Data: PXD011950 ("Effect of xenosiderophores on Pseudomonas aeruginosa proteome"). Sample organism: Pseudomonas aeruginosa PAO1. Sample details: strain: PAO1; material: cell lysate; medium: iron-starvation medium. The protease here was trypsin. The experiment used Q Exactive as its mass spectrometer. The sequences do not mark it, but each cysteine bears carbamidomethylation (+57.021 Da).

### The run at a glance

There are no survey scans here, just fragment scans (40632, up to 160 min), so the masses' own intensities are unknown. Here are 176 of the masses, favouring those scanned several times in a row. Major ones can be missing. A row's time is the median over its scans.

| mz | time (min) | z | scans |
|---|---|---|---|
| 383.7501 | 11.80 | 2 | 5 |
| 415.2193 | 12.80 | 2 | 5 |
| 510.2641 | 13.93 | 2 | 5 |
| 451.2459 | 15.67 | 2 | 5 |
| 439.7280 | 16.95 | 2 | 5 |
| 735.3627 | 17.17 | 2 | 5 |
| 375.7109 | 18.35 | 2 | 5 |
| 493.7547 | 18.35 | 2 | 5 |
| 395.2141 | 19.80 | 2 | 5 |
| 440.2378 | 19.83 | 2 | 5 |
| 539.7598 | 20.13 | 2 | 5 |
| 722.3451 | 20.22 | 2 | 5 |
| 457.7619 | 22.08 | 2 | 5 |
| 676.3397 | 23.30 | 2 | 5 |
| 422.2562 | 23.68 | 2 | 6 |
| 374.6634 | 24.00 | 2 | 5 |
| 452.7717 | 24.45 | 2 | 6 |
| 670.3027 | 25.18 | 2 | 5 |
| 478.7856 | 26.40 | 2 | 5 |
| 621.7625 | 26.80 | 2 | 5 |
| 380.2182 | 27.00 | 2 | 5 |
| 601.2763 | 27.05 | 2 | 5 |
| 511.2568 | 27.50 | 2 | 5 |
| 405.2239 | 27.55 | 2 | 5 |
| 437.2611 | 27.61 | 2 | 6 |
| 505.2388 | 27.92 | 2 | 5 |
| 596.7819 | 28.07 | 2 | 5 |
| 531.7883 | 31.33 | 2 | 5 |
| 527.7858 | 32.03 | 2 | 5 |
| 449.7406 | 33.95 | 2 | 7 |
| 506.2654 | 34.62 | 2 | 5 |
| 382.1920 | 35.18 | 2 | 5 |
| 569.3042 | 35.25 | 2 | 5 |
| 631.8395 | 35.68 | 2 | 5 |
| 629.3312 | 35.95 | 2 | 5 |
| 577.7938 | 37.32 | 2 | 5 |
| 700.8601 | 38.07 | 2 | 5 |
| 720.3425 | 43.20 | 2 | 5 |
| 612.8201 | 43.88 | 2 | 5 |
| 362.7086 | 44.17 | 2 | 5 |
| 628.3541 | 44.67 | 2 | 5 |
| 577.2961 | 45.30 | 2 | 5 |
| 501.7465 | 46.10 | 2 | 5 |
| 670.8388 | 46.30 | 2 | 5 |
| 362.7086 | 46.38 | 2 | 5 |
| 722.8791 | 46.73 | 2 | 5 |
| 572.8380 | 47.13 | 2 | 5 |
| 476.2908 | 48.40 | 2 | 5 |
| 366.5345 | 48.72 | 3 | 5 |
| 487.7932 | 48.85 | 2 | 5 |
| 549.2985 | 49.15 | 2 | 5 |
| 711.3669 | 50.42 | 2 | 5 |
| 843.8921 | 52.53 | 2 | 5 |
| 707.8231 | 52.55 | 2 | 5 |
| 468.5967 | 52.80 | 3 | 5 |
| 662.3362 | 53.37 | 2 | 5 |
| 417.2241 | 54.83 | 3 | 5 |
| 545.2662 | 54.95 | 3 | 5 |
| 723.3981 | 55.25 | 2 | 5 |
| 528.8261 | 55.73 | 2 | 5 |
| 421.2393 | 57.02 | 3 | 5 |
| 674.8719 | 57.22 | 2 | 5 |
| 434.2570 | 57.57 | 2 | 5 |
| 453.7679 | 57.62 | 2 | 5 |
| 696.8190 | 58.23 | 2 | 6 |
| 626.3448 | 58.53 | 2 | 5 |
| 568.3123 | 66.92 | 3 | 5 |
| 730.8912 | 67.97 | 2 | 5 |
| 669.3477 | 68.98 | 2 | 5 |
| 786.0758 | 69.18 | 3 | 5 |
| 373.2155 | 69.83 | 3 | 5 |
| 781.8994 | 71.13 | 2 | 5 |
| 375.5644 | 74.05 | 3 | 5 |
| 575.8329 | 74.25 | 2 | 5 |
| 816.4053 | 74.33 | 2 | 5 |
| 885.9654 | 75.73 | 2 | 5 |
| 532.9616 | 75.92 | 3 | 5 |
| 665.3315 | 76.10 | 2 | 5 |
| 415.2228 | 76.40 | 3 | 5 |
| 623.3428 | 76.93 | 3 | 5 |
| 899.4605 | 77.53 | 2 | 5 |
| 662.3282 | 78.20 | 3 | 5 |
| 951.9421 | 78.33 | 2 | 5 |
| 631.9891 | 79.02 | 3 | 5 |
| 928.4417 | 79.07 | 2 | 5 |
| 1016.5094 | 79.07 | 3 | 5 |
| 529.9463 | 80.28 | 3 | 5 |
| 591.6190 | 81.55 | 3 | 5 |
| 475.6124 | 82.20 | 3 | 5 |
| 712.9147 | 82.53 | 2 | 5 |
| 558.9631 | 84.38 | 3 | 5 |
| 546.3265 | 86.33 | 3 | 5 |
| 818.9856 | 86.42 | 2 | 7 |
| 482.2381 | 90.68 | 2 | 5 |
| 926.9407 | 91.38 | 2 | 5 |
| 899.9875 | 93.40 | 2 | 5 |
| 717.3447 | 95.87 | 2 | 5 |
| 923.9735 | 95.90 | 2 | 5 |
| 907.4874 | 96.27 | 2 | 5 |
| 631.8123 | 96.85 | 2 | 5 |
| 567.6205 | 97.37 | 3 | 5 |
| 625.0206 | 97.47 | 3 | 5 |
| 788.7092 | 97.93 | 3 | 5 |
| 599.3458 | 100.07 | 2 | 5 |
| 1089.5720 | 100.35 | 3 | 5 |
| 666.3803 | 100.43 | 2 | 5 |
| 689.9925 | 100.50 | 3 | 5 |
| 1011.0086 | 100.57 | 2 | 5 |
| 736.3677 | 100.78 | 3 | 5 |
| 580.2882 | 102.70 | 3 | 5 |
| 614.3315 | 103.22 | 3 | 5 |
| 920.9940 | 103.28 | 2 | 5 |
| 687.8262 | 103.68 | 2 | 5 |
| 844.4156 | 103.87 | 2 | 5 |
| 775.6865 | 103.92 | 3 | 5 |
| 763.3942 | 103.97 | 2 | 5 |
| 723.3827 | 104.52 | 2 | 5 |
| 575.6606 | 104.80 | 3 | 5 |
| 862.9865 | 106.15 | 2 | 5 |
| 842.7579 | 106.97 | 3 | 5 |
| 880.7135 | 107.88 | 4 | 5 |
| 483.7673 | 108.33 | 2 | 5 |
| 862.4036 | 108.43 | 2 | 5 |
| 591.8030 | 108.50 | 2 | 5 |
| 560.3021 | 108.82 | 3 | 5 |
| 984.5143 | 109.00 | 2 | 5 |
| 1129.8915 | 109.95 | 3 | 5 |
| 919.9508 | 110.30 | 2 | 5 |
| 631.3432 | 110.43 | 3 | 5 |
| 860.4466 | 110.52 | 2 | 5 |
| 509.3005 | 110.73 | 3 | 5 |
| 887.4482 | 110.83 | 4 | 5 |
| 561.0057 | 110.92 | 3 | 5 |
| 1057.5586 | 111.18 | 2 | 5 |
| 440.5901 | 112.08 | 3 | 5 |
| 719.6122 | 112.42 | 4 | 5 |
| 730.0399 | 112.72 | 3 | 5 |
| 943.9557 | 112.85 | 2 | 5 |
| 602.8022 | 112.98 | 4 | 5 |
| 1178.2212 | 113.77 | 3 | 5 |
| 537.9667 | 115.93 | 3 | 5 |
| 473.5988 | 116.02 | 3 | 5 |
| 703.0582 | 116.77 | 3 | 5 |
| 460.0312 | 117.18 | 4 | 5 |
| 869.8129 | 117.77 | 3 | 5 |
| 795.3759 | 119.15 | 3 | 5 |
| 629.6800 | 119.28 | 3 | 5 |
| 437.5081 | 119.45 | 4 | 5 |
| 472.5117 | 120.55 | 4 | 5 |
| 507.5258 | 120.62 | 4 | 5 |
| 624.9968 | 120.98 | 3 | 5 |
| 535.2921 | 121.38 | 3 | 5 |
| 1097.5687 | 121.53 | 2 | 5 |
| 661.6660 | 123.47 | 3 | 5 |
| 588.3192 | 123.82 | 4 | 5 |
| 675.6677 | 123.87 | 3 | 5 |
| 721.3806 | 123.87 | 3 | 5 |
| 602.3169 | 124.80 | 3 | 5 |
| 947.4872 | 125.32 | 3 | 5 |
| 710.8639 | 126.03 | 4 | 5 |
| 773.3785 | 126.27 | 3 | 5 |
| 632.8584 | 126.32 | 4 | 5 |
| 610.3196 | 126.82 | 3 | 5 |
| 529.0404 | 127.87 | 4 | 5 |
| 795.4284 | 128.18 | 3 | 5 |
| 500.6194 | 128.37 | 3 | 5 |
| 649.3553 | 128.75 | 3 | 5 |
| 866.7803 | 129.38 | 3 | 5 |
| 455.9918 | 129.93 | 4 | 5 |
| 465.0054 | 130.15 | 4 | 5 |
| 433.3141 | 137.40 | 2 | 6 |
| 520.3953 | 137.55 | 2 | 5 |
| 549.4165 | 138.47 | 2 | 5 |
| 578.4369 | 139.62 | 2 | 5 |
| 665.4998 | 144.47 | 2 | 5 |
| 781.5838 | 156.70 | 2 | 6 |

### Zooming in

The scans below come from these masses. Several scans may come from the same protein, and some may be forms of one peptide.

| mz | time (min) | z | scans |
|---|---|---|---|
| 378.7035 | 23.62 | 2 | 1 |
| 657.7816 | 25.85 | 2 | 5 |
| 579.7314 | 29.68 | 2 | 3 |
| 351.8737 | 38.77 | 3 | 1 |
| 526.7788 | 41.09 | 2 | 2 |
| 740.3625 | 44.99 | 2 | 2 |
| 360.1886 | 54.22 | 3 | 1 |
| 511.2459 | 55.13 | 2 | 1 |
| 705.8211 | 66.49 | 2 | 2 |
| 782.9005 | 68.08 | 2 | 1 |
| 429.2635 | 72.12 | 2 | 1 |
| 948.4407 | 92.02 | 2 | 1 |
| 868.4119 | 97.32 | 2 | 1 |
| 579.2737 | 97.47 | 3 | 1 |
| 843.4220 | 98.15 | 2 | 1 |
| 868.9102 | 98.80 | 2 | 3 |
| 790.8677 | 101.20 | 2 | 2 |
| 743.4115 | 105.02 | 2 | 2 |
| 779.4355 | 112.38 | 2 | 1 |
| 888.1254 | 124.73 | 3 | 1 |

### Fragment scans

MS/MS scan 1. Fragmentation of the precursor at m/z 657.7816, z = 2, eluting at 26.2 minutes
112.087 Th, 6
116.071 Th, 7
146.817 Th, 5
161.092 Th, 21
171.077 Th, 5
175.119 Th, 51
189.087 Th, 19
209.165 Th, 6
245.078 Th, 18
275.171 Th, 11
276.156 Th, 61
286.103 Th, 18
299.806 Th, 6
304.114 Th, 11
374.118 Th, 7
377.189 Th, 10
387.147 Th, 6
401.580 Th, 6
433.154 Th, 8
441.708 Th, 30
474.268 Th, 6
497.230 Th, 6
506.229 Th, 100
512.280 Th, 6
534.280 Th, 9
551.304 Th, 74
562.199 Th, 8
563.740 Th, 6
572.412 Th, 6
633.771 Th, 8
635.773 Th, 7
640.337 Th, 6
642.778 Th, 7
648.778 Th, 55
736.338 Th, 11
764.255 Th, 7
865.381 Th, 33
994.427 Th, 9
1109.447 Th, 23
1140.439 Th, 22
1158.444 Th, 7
Putative peptide: STDEESDGYRR
Confidence: confident
Lower-ranked matches: none found
Explained peaks: 112.09 -> immonium R-NH3; 161.09 -> a2; 171.08 -> b2-H2O; 175.12 -> y1; 189.09 -> b2; 245.08 -> DE internal; 286.10 -> b3-H2O; 304.11 -> b3; 374.12 -> DEE internal; 377.19 -> y6(2+); 433.15 -> b4; 441.71 -> y7(2+); 497.23 -> y8-H2O(2+); 506.23 -> y8(2+); 534.28 -> y4-NH3; 551.30 -> y4; 562.20 -> b5; 563.74 -> y9(2+); 648.78 -> p-H2O(2+); 736.34 -> y6-NH3; 764.26 -> b7; 865.38 -> y7-NH3; 994.43 -> y8-NH3; 1109.45 -> y9-NH3; 1140.44 -> b10

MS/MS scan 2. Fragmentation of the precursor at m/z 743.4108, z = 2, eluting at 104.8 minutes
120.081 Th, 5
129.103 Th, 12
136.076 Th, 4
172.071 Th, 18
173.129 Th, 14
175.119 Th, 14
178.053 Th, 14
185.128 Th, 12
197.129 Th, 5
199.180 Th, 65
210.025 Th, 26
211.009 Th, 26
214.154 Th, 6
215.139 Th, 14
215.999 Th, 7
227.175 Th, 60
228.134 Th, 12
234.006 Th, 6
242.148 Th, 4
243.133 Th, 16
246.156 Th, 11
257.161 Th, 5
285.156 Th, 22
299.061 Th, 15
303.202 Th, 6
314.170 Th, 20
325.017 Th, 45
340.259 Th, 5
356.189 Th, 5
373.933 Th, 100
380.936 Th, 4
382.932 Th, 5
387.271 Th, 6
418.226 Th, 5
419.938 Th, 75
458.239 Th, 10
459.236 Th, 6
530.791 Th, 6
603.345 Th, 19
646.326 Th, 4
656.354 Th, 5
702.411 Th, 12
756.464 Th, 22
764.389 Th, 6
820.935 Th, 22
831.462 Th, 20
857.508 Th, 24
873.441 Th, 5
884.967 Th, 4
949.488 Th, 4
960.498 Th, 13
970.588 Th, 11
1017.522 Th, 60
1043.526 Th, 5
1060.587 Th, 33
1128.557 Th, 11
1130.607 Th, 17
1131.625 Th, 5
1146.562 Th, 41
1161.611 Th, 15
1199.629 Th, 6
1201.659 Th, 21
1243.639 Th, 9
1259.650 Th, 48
Putative peptide: IILEGEEVTDVIR
Confidence: confident
Lower-ranked matches: none found
Explained peaks: 175.12 -> y1; 199.18 -> a2; 227.18 -> b2; 340.26 -> b3; 387.27 -> y3; 603.35 -> y5; 702.41 -> y6; 831.46 -> y7; 960.50 -> y8; 1017.52 -> y9; 1128.56 -> y10-H2O; 1146.56 -> y10; 1259.65 -> y11

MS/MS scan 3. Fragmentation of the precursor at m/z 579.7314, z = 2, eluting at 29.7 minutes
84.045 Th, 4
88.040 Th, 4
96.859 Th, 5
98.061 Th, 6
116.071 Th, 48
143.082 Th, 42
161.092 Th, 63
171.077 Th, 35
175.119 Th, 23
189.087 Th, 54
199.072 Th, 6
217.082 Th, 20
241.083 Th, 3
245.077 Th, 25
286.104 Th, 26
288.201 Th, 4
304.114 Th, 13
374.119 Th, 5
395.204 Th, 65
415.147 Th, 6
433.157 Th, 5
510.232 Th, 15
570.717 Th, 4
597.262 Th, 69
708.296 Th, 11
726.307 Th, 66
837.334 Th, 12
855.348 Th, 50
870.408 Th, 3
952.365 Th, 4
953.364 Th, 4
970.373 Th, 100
Compared with scan 1, this peptide measures about 156.10 Da lighter. The peaks in common include scan 1's b2, b3, b4 and y1. Shifted by that mass: scan 1's y4 to 395.20 (y3 here).
Putative peptide: STDEESDGYR
Confidence: confident
Lower-ranked matches: none found
Explained peaks: 84.05 -> immonium E-H2O; 88.04 -> immonium D; 161.09 -> a2; 171.08 -> b2-H2O; 175.12 -> y1; 189.09 -> b2; 199.07 -> TD-H2O internal; 217.08 -> TD internal; 245.08 -> DE internal; 286.10 -> b3-H2O; 304.11 -> b3; 374.12 -> DEE internal; 395.20 -> y3; 415.15 -> b4-H2O; 433.16 -> b4; 510.23 -> y4; 597.26 -> y5; 708.30 -> y6-H2O; 726.31 -> y6; 837.33 -> y7-H2O; 855.35 -> y7; 952.37 -> y8-H2O; 953.36 -> y8-H2O iso1; 970.37 -> y8

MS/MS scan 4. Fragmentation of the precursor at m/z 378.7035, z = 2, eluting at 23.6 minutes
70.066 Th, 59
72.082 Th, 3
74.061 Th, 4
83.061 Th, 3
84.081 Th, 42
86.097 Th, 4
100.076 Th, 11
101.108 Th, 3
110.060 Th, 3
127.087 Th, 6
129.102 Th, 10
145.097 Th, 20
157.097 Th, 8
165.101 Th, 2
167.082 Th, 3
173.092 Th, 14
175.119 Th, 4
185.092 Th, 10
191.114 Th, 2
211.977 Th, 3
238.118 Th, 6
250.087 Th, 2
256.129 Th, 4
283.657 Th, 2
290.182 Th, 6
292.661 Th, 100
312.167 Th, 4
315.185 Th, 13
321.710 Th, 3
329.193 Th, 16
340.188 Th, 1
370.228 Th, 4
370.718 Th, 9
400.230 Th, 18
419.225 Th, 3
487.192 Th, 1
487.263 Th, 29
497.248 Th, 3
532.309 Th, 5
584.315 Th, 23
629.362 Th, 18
Putative peptide: ATPSAPGR
Confidence: confident
Lower-ranked matches: none found
Explained peaks: 70.07 -> immonium P; 74.06 -> immonium T; 145.10 -> a2; 157.10 -> PS-CO internal; 167.08 -> PS-H2O internal; 173.09 -> b2; 175.12 -> y1; 185.09 -> PS internal; 238.12 -> PSA-H2O internal; 256.13 -> PSA internal; 283.66 -> y6-H2O(2+); 292.66 -> y6(2+); 312.17 -> y3-NH3; 329.19 -> y3; 400.23 -> y4; 487.26 -> y5; 584.32 -> y6

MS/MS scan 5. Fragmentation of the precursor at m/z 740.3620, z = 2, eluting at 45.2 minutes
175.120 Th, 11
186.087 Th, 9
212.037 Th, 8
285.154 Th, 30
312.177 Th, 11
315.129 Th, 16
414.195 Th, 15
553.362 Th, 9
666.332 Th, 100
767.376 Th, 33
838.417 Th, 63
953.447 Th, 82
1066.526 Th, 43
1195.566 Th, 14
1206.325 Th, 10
Putative peptide: VGQELDATPEQHR
Confidence: confident
Lower-ranked matches: none found
Explained peaks: 175.12 -> y1; 186.09 -> GQ internal; 285.15 -> b3; 312.18 -> y2; 315.13 -> GQE internal; 414.20 -> b4; 666.33 -> y5; 767.38 -> y6; 838.42 -> y7; 953.45 -> y8; 1066.53 -> y9; 1195.57 -> y10

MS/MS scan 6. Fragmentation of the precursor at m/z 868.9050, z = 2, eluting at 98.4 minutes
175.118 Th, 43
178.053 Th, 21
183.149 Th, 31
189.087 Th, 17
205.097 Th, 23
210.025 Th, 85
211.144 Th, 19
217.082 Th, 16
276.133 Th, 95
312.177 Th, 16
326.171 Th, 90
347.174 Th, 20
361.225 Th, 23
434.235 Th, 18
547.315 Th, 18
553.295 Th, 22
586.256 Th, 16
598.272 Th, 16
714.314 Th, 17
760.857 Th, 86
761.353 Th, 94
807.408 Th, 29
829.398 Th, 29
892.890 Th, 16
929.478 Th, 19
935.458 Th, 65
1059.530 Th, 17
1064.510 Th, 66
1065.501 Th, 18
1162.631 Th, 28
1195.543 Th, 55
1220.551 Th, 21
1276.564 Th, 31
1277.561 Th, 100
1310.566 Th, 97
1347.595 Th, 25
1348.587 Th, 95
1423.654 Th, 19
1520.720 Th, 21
Putative peptide: FGAIAGCMVTEGMVHR picked at isotope +1
Confidence: probable
Lower-ranked matches: none found
Explained peaks: 175.12 -> y1; 205.10 -> b2; 276.13 -> b3; 312.18 -> y2; 829.40 -> y7; 1276.56 -> y11; 1277.56 -> y11 iso1; 1347.60 -> y12; 1348.59 -> y12 iso1

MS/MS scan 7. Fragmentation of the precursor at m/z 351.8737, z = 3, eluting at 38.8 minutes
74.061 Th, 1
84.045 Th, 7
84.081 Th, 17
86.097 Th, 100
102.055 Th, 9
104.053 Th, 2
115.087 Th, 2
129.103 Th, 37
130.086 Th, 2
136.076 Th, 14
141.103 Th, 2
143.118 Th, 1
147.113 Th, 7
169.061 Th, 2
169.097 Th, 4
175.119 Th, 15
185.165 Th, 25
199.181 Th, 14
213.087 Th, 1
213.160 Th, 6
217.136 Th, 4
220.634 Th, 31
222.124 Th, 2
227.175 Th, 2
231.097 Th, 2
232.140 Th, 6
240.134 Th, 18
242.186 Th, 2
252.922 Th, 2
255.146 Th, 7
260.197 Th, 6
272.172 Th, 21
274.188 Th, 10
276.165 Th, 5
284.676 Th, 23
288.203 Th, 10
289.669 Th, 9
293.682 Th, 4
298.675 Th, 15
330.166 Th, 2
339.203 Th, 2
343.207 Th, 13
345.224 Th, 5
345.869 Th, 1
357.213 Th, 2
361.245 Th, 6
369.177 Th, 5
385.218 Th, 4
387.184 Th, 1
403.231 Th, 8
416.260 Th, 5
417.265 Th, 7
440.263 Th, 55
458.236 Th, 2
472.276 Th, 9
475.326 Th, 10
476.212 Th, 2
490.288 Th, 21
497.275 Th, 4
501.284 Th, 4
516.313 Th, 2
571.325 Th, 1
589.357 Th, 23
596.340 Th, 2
Putative peptide: EKEKVPAPR
Confidence: confident
Lower-ranked matches: none found
Explained peaks: 84.05 -> immonium E-H2O; 84.08 -> immonium K-NH3; 102.06 -> a1; 175.12 -> y1; 220.63 -> y4(2+); 240.13 -> b2-H2O; 255.15 -> y2-NH3; 272.17 -> y2; 298.68 -> b5-H2O(2+); 339.20 -> EKV-H2O internal; 343.21 -> y3; 345.87 -> p-H2O(3+); 357.21 -> EKV internal; 369.18 -> b3-H2O; 387.18 -> b3; 440.26 -> y4; 497.28 -> b4-H2O; 596.34 -> b5-H2O

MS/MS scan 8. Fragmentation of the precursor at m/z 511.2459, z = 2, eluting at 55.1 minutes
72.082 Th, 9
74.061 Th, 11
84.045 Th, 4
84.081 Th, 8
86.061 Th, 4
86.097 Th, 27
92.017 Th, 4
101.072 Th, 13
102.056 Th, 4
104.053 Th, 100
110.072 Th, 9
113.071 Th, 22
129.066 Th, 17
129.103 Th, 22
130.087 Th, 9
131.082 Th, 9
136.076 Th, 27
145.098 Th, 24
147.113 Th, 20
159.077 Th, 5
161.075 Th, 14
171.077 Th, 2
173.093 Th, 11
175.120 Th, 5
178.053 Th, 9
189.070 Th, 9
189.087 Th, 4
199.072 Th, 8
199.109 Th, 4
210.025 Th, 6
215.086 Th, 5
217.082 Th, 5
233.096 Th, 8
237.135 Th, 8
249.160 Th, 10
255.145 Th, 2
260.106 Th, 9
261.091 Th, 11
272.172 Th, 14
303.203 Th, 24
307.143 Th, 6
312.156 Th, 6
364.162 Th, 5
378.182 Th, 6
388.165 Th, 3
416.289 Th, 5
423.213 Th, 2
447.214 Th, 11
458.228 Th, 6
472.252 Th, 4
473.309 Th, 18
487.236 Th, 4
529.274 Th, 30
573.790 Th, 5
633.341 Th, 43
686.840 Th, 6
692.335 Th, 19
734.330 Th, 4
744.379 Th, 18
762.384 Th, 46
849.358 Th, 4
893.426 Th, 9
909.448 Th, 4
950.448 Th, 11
Putative peptide: AGMECGIGVK
Confidence: confident
Lower-ranked matches: none found
Explained peaks: 72.08 -> immonium V; 84.05 -> immonium E-H2O; 84.08 -> immonium K-NH3; 86.10 -> immonium L/I; 101.07 -> a2; 102.06 -> immonium E; 104.05 -> immonium M; 129.07 -> b2; 129.10 -> y1-H2O; 130.09 -> y1-NH3; 147.11 -> y1; 161.08 -> GM-CO internal; 189.07 -> GM internal; 233.10 -> ME-CO internal; 260.11 -> b3; 261.09 -> ME internal; 303.20 -> y3; 388.17 -> CGIG internal; 416.29 -> y4; 447.21 -> y8(2+); 473.31 -> y5; 633.34 -> y6; 744.38 -> y7-H2O; 762.38 -> y7; 893.43 -> y8; 950.45 -> y9

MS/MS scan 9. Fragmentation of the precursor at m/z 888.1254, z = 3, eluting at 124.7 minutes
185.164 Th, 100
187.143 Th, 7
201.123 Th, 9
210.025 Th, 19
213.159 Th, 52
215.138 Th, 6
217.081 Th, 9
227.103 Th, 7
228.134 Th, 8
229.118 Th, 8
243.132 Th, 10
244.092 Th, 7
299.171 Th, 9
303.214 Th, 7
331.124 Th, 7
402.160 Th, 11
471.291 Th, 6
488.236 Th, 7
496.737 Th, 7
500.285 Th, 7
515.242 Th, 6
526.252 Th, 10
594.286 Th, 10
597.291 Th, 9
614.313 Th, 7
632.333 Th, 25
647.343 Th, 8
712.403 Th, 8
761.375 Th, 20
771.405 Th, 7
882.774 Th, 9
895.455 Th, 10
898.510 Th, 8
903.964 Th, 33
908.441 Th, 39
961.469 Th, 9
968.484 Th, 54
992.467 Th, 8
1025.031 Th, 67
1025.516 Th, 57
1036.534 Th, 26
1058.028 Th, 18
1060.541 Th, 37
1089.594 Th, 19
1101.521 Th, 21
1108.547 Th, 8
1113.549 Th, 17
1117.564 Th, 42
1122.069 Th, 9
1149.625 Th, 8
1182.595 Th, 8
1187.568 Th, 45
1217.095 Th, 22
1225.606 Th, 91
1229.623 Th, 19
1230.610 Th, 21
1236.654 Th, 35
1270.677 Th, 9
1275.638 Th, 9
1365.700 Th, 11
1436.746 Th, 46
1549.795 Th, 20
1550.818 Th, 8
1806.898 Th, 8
Putative peptide: LVSENALEEQLAESLKFEGEAVTR
Confidence: confident
Lower-ranked matches: none found
Explained peaks: 185.16 -> a2; 201.12 -> SL internal; 213.16 -> b2; 215.14 -> LE-CO internal; 217.08 -> SE internal; 243.13 -> LE internal; 244.09 -> EN internal; 299.17 -> NAL internal; 331.12 -> SEN internal; 402.16 -> SENA internal; 526.25 -> b5-NH3; 597.29 -> b6-NH3; 614.31 -> b6; 632.33 -> y6; 761.38 -> y7; 895.46 -> y16-NH3(2+); 903.96 -> y16(2+); 908.44 -> y8; 968.48 -> y17(2+); 1025.03 -> y18(2+); 1036.53 -> y9; 1060.54 -> y19(2+); 1108.55 -> y20-H2O(2+); 1113.55 -> b10; 1117.56 -> y20(2+); 1149.63 -> y10; 1217.10 -> y22-NH3(2+); 1225.61 -> y22(2+); 1236.65 -> y11; 1365.70 -> y12; 1436.75 -> y13; 1549.80 -> y14; 1806.90 -> y16

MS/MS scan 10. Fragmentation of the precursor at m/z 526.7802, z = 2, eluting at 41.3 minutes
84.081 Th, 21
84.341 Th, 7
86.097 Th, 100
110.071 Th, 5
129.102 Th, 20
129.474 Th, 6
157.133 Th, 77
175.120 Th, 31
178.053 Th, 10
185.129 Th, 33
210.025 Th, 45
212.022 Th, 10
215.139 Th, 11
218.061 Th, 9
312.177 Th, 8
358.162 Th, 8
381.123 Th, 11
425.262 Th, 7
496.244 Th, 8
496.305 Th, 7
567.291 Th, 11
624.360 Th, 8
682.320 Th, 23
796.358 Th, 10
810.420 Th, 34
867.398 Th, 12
Putative peptide: LEDAQALHR
Confidence: confident
Lower-ranked matches: none found
Explained peaks: 86.10 -> immonium L/I; 110.07 -> immonium H; 157.13 -> AL-CO internal; 175.12 -> y1; 185.13 -> AL internal; 215.14 -> a2; 312.18 -> y2; 358.16 -> b3; 425.26 -> y3; 496.31 -> y4; 624.36 -> y5; 810.42 -> y7

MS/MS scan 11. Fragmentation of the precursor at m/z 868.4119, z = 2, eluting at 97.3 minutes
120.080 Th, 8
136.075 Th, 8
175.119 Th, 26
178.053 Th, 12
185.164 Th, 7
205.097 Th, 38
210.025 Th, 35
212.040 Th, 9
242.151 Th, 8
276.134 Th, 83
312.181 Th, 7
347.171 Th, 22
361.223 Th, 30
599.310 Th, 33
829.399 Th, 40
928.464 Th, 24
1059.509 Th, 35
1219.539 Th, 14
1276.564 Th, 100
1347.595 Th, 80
Putative peptide: FGAIAGCMVTEGMVHR
Confidence: confident
Lower-ranked matches: none found
Explained peaks: 120.08 -> immonium F; 175.12 -> y1; 205.10 -> b2; 242.15 -> GAI internal; 276.13 -> b3; 312.18 -> y2; 599.31 -> y5; 829.40 -> y7; 928.46 -> y8; 1059.51 -> y9; 1219.54 -> y10; 1276.56 -> y11; 1347.60 -> y12

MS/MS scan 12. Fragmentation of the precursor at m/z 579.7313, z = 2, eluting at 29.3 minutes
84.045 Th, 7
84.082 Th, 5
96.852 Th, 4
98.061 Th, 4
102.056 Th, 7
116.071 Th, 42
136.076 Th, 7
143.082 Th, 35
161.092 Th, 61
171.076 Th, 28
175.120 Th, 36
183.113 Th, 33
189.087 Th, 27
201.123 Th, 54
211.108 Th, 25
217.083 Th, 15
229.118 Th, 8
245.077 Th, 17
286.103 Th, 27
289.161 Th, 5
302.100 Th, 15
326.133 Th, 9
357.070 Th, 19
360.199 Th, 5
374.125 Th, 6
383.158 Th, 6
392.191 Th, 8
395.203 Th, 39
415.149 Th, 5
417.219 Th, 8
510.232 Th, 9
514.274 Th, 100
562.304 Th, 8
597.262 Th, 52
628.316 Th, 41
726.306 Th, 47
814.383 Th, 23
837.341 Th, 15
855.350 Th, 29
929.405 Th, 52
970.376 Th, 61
The same precursor as scan 3 and at about the same time. Shared peaks include that scan's b2, y1, y3, y4, y5, y6, y7 and y8.
Putative peptide: STDEESDGYR
Confidence: confident
Lower-ranked matches: none found
Explained peaks: 84.05 -> immonium E-H2O; 102.06 -> immonium E; 136.08 -> immonium Y; 161.09 -> a2; 171.08 -> b2-H2O; 175.12 -> y1; 189.09 -> b2; 217.08 -> TD internal; 245.08 -> DE internal; 286.10 -> b3-H2O; 395.20 -> y3; 415.15 -> b4-H2O; 510.23 -> y4; 597.26 -> y5; 726.31 -> y6; 837.34 -> y7-H2O; 855.35 -> y7; 970.38 -> y8
Probable second peptide in the scan: EVDGENPGANR (2+, m/z 579.26): 229.12 -> b2; 289.16 -> y2; 360.20 -> y3; 417.22 -> y4; 514.27 -> y5; 628.32 -> y6; 814.38 -> y8; 929.41 -> y9

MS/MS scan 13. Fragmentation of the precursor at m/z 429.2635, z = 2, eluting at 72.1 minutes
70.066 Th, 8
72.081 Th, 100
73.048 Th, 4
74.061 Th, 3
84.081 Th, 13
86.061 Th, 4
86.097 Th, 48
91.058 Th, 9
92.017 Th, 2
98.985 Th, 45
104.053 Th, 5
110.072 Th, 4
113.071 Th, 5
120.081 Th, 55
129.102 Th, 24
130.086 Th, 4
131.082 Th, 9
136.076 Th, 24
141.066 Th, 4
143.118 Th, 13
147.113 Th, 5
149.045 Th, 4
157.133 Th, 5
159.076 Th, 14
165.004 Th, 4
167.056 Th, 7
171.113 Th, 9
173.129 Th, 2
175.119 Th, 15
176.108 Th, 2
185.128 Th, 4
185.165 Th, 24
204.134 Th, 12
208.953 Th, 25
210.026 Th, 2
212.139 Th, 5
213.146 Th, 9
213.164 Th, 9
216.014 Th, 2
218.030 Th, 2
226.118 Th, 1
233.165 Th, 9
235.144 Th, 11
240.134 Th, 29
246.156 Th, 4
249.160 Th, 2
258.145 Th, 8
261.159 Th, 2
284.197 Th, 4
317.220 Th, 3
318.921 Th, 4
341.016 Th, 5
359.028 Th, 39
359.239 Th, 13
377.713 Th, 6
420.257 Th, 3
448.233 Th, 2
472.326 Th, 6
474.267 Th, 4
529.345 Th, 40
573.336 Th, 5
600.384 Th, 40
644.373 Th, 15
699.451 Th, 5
Putative peptide: GTVAGLLAR
Confidence: confident
Lower-ranked matches: none found
Explained peaks: 72.08 -> immonium V; 74.06 -> immonium T; 86.10 -> immonium L/I; 131.08 -> a2; 141.07 -> b2-H2O; 143.12 -> VA-CO internal; 157.13 -> LA-CO internal; 159.08 -> b2; 171.11 -> VA internal; 175.12 -> y1; 185.13 -> LA internal; 240.13 -> b3-H2O; 246.16 -> y2; 258.15 -> b3; 359.24 -> y3; 420.26 -> p-H2O(2+); 472.33 -> y4; 529.35 -> y5; 600.38 -> y6; 699.45 -> y7
Probable second peptide in the scan: VLAVDLAR (2+, m/z 428.77): 284.20 -> b3; 474.27 -> y4; 573.34 -> y5; 644.37 -> y6

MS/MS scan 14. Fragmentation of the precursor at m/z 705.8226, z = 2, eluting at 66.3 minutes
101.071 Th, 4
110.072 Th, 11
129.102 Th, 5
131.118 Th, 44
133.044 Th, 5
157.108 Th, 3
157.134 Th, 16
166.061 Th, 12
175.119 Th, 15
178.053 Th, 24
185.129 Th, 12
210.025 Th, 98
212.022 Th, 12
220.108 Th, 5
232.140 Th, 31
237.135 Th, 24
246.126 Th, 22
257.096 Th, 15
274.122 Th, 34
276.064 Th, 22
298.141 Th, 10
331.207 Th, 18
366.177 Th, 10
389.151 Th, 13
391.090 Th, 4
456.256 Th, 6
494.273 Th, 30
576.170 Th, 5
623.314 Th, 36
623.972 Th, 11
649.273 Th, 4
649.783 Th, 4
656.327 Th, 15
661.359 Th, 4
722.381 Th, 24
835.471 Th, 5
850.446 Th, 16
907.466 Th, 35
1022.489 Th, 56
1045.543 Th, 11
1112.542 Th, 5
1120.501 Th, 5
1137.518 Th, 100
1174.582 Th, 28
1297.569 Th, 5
Putative peptide: unassigned

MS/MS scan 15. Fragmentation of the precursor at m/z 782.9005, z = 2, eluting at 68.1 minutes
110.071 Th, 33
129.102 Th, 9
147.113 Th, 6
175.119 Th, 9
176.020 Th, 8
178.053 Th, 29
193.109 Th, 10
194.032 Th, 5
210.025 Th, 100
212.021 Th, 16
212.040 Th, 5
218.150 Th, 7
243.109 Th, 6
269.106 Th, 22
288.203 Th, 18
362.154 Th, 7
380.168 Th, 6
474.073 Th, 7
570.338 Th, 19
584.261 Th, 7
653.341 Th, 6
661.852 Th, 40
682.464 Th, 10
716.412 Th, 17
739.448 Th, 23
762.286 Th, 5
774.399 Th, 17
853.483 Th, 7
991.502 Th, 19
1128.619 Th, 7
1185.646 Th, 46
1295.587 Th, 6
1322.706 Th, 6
Putative peptide: NQHGFQNPTGPIVR
Confidence: confident
Lower-ranked matches: none found
Explained peaks: 110.07 -> immonium H; 175.12 -> y1; 243.11 -> b2; 362.15 -> b3-H2O; 380.17 -> b3; 584.26 -> b5; 653.34 -> y12-NH3(2+); 661.85 -> y12(2+); 739.45 -> y7; 774.40 -> p-NH3(2+); 853.48 -> y8; 1128.62 -> y10; 1185.65 -> y11; 1322.71 -> y12

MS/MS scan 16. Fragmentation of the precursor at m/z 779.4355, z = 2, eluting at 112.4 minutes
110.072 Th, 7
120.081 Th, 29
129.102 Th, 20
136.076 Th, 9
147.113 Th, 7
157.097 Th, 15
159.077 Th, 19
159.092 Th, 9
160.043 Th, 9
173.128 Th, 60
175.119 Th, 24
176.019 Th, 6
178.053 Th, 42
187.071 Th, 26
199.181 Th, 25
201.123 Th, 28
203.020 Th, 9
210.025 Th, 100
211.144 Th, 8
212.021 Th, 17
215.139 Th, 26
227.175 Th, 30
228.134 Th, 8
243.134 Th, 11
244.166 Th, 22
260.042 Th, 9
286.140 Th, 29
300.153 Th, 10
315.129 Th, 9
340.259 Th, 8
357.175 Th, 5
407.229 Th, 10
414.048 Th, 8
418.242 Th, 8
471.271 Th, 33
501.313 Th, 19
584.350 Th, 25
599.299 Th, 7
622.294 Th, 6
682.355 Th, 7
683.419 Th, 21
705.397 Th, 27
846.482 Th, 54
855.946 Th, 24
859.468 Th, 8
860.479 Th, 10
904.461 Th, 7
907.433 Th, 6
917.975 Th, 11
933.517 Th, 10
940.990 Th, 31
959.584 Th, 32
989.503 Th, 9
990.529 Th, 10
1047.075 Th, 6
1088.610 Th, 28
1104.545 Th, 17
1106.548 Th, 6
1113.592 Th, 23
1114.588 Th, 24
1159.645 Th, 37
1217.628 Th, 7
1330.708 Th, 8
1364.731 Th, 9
Putative peptide: VGEIAELYVLPQAR
Confidence: confident
Lower-ranked matches: none found
Explained peaks: 129.10 -> a2; 136.08 -> immonium Y; 157.10 -> b2; 175.12 -> y1; 286.14 -> b3; 300.15 -> GEI internal; 471.27 -> y4; 584.35 -> y5; 599.30 -> b6; 683.42 -> y6; 846.48 -> y7; 1088.61 -> y9; 1159.65 -> y10

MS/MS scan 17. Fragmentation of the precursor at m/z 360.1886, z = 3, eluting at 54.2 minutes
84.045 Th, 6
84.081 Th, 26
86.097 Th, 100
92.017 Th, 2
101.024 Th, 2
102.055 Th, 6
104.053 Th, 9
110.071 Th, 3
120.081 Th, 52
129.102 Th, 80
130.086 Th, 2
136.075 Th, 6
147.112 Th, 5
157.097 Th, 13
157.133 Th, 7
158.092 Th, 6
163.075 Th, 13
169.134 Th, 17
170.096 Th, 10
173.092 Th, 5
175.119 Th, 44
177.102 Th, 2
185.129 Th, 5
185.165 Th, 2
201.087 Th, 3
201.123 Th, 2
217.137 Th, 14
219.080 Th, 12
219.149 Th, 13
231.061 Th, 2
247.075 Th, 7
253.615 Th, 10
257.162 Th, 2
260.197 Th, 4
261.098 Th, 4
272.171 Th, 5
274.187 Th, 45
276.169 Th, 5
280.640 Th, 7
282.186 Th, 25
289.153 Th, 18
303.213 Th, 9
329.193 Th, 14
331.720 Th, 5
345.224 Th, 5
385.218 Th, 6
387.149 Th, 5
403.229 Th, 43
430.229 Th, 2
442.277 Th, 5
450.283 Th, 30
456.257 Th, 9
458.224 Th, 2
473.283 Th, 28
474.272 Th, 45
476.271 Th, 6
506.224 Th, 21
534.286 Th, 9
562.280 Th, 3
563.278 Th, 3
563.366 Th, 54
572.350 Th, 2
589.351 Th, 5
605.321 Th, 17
Putative peptide: FKDDVAEVR
Confidence: confident
Lower-ranked matches: none found
Explained peaks: 84.05 -> immonium E-H2O; 84.08 -> immonium K-NH3; 102.06 -> immonium E; 120.08 -> immonium F; 158.09 -> y1-NH3; 175.12 -> y1; 253.62 -> b4(2+); 257.16 -> y2-NH3; 274.19 -> y2; 276.17 -> b2; 385.22 -> y3-H2O; 403.23 -> y3; 456.26 -> y4-H2O; 458.22 -> KDDV internal; 474.27 -> y4; 506.22 -> b4

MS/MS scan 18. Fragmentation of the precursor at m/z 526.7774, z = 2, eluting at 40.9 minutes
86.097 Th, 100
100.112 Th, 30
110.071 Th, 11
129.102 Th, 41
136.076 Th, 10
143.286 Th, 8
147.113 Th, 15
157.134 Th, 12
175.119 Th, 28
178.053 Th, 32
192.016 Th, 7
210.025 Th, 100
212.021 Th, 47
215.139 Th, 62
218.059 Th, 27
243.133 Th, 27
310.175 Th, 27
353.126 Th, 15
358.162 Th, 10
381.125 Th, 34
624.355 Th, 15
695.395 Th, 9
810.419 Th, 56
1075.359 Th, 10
The same precursor as scan 10 and at about the same time. Shared peaks include that scan's b3, y1, y5 and y7.
Putative peptide: LEDAQALHR
Confidence: confident
Lower-ranked matches: none found
Explained peaks: 86.10 -> immonium L/I; 110.07 -> immonium H; 175.12 -> y1; 215.14 -> a2; 243.13 -> b2; 358.16 -> b3; 624.36 -> y5; 695.40 -> y6; 810.42 -> y7

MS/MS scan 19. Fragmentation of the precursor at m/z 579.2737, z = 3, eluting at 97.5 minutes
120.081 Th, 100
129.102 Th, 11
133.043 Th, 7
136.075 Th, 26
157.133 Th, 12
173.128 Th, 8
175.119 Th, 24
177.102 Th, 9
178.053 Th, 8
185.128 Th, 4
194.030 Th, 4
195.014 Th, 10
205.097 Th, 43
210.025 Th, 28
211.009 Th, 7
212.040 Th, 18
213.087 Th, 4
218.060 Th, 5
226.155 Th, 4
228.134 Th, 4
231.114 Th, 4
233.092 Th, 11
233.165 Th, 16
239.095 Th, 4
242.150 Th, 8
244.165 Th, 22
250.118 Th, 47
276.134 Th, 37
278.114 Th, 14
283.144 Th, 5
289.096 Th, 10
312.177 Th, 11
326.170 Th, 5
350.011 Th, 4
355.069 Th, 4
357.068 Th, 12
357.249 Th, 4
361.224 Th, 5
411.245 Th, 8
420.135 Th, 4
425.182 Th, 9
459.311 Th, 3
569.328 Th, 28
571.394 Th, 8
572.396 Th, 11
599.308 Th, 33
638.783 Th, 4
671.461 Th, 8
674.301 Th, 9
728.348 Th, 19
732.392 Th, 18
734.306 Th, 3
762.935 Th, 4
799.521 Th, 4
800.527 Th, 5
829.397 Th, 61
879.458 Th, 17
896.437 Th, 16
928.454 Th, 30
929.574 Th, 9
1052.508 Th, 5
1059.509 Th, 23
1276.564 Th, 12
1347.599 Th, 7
The same neutral mass as scan 11, in a different charge state and at about the same time. Shared peaks include scan 11's b3, y1, y2, y5, y7, y9, y11 and y12.
Putative peptide: FGAIAGCMVTEGMVHR
Confidence: confident
Lower-ranked matches: none found
Explained peaks: 120.08 -> immonium F; 133.04 -> immonium C(cam); 157.13 -> AI-CO internal; 175.12 -> y1; 177.10 -> a2; 185.13 -> AI internal; 205.10 -> b2; 218.06 -> GC internal; 231.11 -> MV internal; 242.15 -> GAI internal; 276.13 -> b3; 289.10 -> AGC internal; 312.18 -> y2; 411.25 -> y3; 420.14 -> AGCM internal; 599.31 -> y5; 638.78 -> y11(2+); 674.30 -> y12(2+); 728.35 -> y6; 829.40 -> y7; 1059.51 -> y9; 1276.56 -> y11; 1347.60 -> y12

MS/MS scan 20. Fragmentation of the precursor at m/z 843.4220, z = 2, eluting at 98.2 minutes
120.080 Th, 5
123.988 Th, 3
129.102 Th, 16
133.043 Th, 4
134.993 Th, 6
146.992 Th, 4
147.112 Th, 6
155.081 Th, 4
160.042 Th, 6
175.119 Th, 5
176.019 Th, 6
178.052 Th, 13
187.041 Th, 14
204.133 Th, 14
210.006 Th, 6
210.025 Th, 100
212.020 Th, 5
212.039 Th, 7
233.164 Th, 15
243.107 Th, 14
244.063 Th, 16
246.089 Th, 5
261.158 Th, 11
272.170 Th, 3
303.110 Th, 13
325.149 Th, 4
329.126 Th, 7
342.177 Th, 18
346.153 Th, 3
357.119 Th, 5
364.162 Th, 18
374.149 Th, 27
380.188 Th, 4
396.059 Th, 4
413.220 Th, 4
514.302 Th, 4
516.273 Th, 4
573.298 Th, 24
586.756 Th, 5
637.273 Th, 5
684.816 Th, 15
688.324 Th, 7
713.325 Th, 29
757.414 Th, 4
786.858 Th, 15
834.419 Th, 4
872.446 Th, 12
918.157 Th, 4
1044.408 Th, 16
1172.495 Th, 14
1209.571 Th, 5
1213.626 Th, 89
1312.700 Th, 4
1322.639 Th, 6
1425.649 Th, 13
Putative peptide: MNGAVPMLAIDGPSGAGK
Confidence: confident
Lower-ranked matches: none found
Explained peaks: 129.10 -> y1-H2O; 147.11 -> y1; 204.13 -> y2; 243.11 -> NGA internal; 246.09 -> b2; 303.11 -> b3; 342.18 -> NGAV internal; 346.15 -> a4; 357.12 -> b4-NH3; 374.15 -> b4; 413.22 -> PMLA internal; 516.27 -> y6; 573.30 -> y7; 688.32 -> y8; 834.42 -> p-H2O(2+); 872.45 -> y10; 1213.63 -> y13; 1312.70 -> y14
Probable second peptide in the scan: IFGPVKDYECLCGK (2+, m/z 843.40): 261.16 -> b2; 364.16 -> y3; 514.30 -> b5; 637.27 -> y5; 1044.41 -> y8; 1322.64 -> b11; 1425.65 -> y12

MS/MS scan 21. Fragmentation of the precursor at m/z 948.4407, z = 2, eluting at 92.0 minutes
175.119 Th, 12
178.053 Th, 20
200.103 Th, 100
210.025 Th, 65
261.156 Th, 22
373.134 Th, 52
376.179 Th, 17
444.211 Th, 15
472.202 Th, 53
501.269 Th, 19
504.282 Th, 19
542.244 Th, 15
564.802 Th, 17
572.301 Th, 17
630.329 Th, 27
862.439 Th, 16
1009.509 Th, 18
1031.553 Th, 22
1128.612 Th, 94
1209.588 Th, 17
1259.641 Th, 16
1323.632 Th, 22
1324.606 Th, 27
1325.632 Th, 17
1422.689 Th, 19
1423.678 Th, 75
Putative peptide: no confident match

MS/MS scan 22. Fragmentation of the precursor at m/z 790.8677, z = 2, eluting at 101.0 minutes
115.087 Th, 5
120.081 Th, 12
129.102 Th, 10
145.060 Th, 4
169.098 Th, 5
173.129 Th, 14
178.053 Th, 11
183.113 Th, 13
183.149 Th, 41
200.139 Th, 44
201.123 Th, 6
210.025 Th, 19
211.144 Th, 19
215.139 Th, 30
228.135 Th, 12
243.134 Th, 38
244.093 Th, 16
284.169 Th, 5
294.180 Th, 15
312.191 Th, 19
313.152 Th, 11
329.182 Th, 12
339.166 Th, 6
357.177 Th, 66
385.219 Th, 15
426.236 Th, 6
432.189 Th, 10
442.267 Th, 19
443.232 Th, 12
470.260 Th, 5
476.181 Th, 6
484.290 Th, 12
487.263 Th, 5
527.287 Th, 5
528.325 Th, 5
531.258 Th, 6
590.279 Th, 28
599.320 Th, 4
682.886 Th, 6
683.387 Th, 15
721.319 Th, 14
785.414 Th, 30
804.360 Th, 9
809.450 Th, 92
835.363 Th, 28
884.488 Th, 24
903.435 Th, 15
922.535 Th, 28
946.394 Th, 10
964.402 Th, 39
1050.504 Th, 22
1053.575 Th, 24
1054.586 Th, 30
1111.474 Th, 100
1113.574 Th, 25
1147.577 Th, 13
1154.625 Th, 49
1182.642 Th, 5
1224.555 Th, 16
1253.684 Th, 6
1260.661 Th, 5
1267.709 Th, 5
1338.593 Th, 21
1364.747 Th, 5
Putative peptide: LENIFENMGQEEK
Confidence: confident
Lower-ranked matches: none found
Explained peaks: 120.08 -> immonium F; 129.10 -> y1-H2O; 215.14 -> a2; 243.13 -> b2; 329.18 -> a3; 339.17 -> b3-H2O; 357.18 -> b3; 442.27 -> a4; 470.26 -> b4; 590.28 -> y5; 599.32 -> b5-H2O; 721.32 -> y6; 835.36 -> y7; 946.39 -> y8-H2O; 964.40 -> y8; 1111.47 -> y9; 1224.56 -> y10; 1338.59 -> y11
Probable second peptide in the scan: SIQAQGIVPDIEVGR (2+, m/z 791.43): 201.12 -> b2; 785.41 -> y7; 884.49 -> y8; 1054.59 -> y10; 1182.64 -> y11; 1253.68 -> y12

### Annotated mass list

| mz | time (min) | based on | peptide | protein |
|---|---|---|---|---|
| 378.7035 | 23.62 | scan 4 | ATPSAPGR | infB |
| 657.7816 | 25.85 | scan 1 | STDEESDGYRR | infB |
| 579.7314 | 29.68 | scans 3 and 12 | STDEESDGYR | infB |
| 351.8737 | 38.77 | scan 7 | EKEKVPAPR | infB |
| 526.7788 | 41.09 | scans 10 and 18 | LEDAQALHR | Bleomycin resistance protein (Q9HZ97) |
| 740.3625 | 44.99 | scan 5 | VGQELDATPEQHR | Bleomycin resistance protein (Q9HZ97) |
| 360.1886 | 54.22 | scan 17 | FKDDVAEVR | infB |
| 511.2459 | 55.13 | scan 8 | AGMECGIGVK | infB |
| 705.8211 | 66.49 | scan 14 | unknown | - |
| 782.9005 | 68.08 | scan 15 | NQHGFQNPTGPIVR | infB |
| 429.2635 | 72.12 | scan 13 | GTVAGLLAR | cmk |
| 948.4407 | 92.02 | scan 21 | unknown | - |
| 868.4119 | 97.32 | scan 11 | FGAIAGCMVTEGMVHR | infB |
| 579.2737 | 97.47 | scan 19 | FGAIAGCMVTEGMVHR | infB |
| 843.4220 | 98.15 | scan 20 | MNGAVPMLAIDGPSGAGK | cmk |
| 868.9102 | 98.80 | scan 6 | FGAIAGCMVTEGMVHR picked at isotope +1 | infB |
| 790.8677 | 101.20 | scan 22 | LENIFENMGQEEK | infB |
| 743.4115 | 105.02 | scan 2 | IILEGEEVTDVIR | cmk |
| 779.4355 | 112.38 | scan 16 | VGEIAELYVLPQAR | Bleomycin resistance protein (Q9HZ97) |
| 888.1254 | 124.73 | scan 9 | LVSENALEEQLAESLKFEGEAVTR | infB |

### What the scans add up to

- Scans 1, 3, 4, 6, 7, 8, 9, 11, 12, 15, 17, 19 and 22: 10 peptides of Translation initiation factor IF-2 (infB, Q9HV55). These scans cover residues 210-218, 223-233, 246-259, 318-341, 510-517, 625-637, 760-775 and 799-817 of its 840 residues.
- Scans 2, 13 and 20: 3 peptides of Cytidylate kinase (cmk, Q9HZ70). These scans cover residues 1-27 and 82-94 of its 229 residues.
- Scans 5, 10, 16 and 18: 3 peptides of Bleomycin resistance protein (PA3127, Q9HZ97). These scans cover residues 65-73, 113-125 and 200-213 of its 267 residues.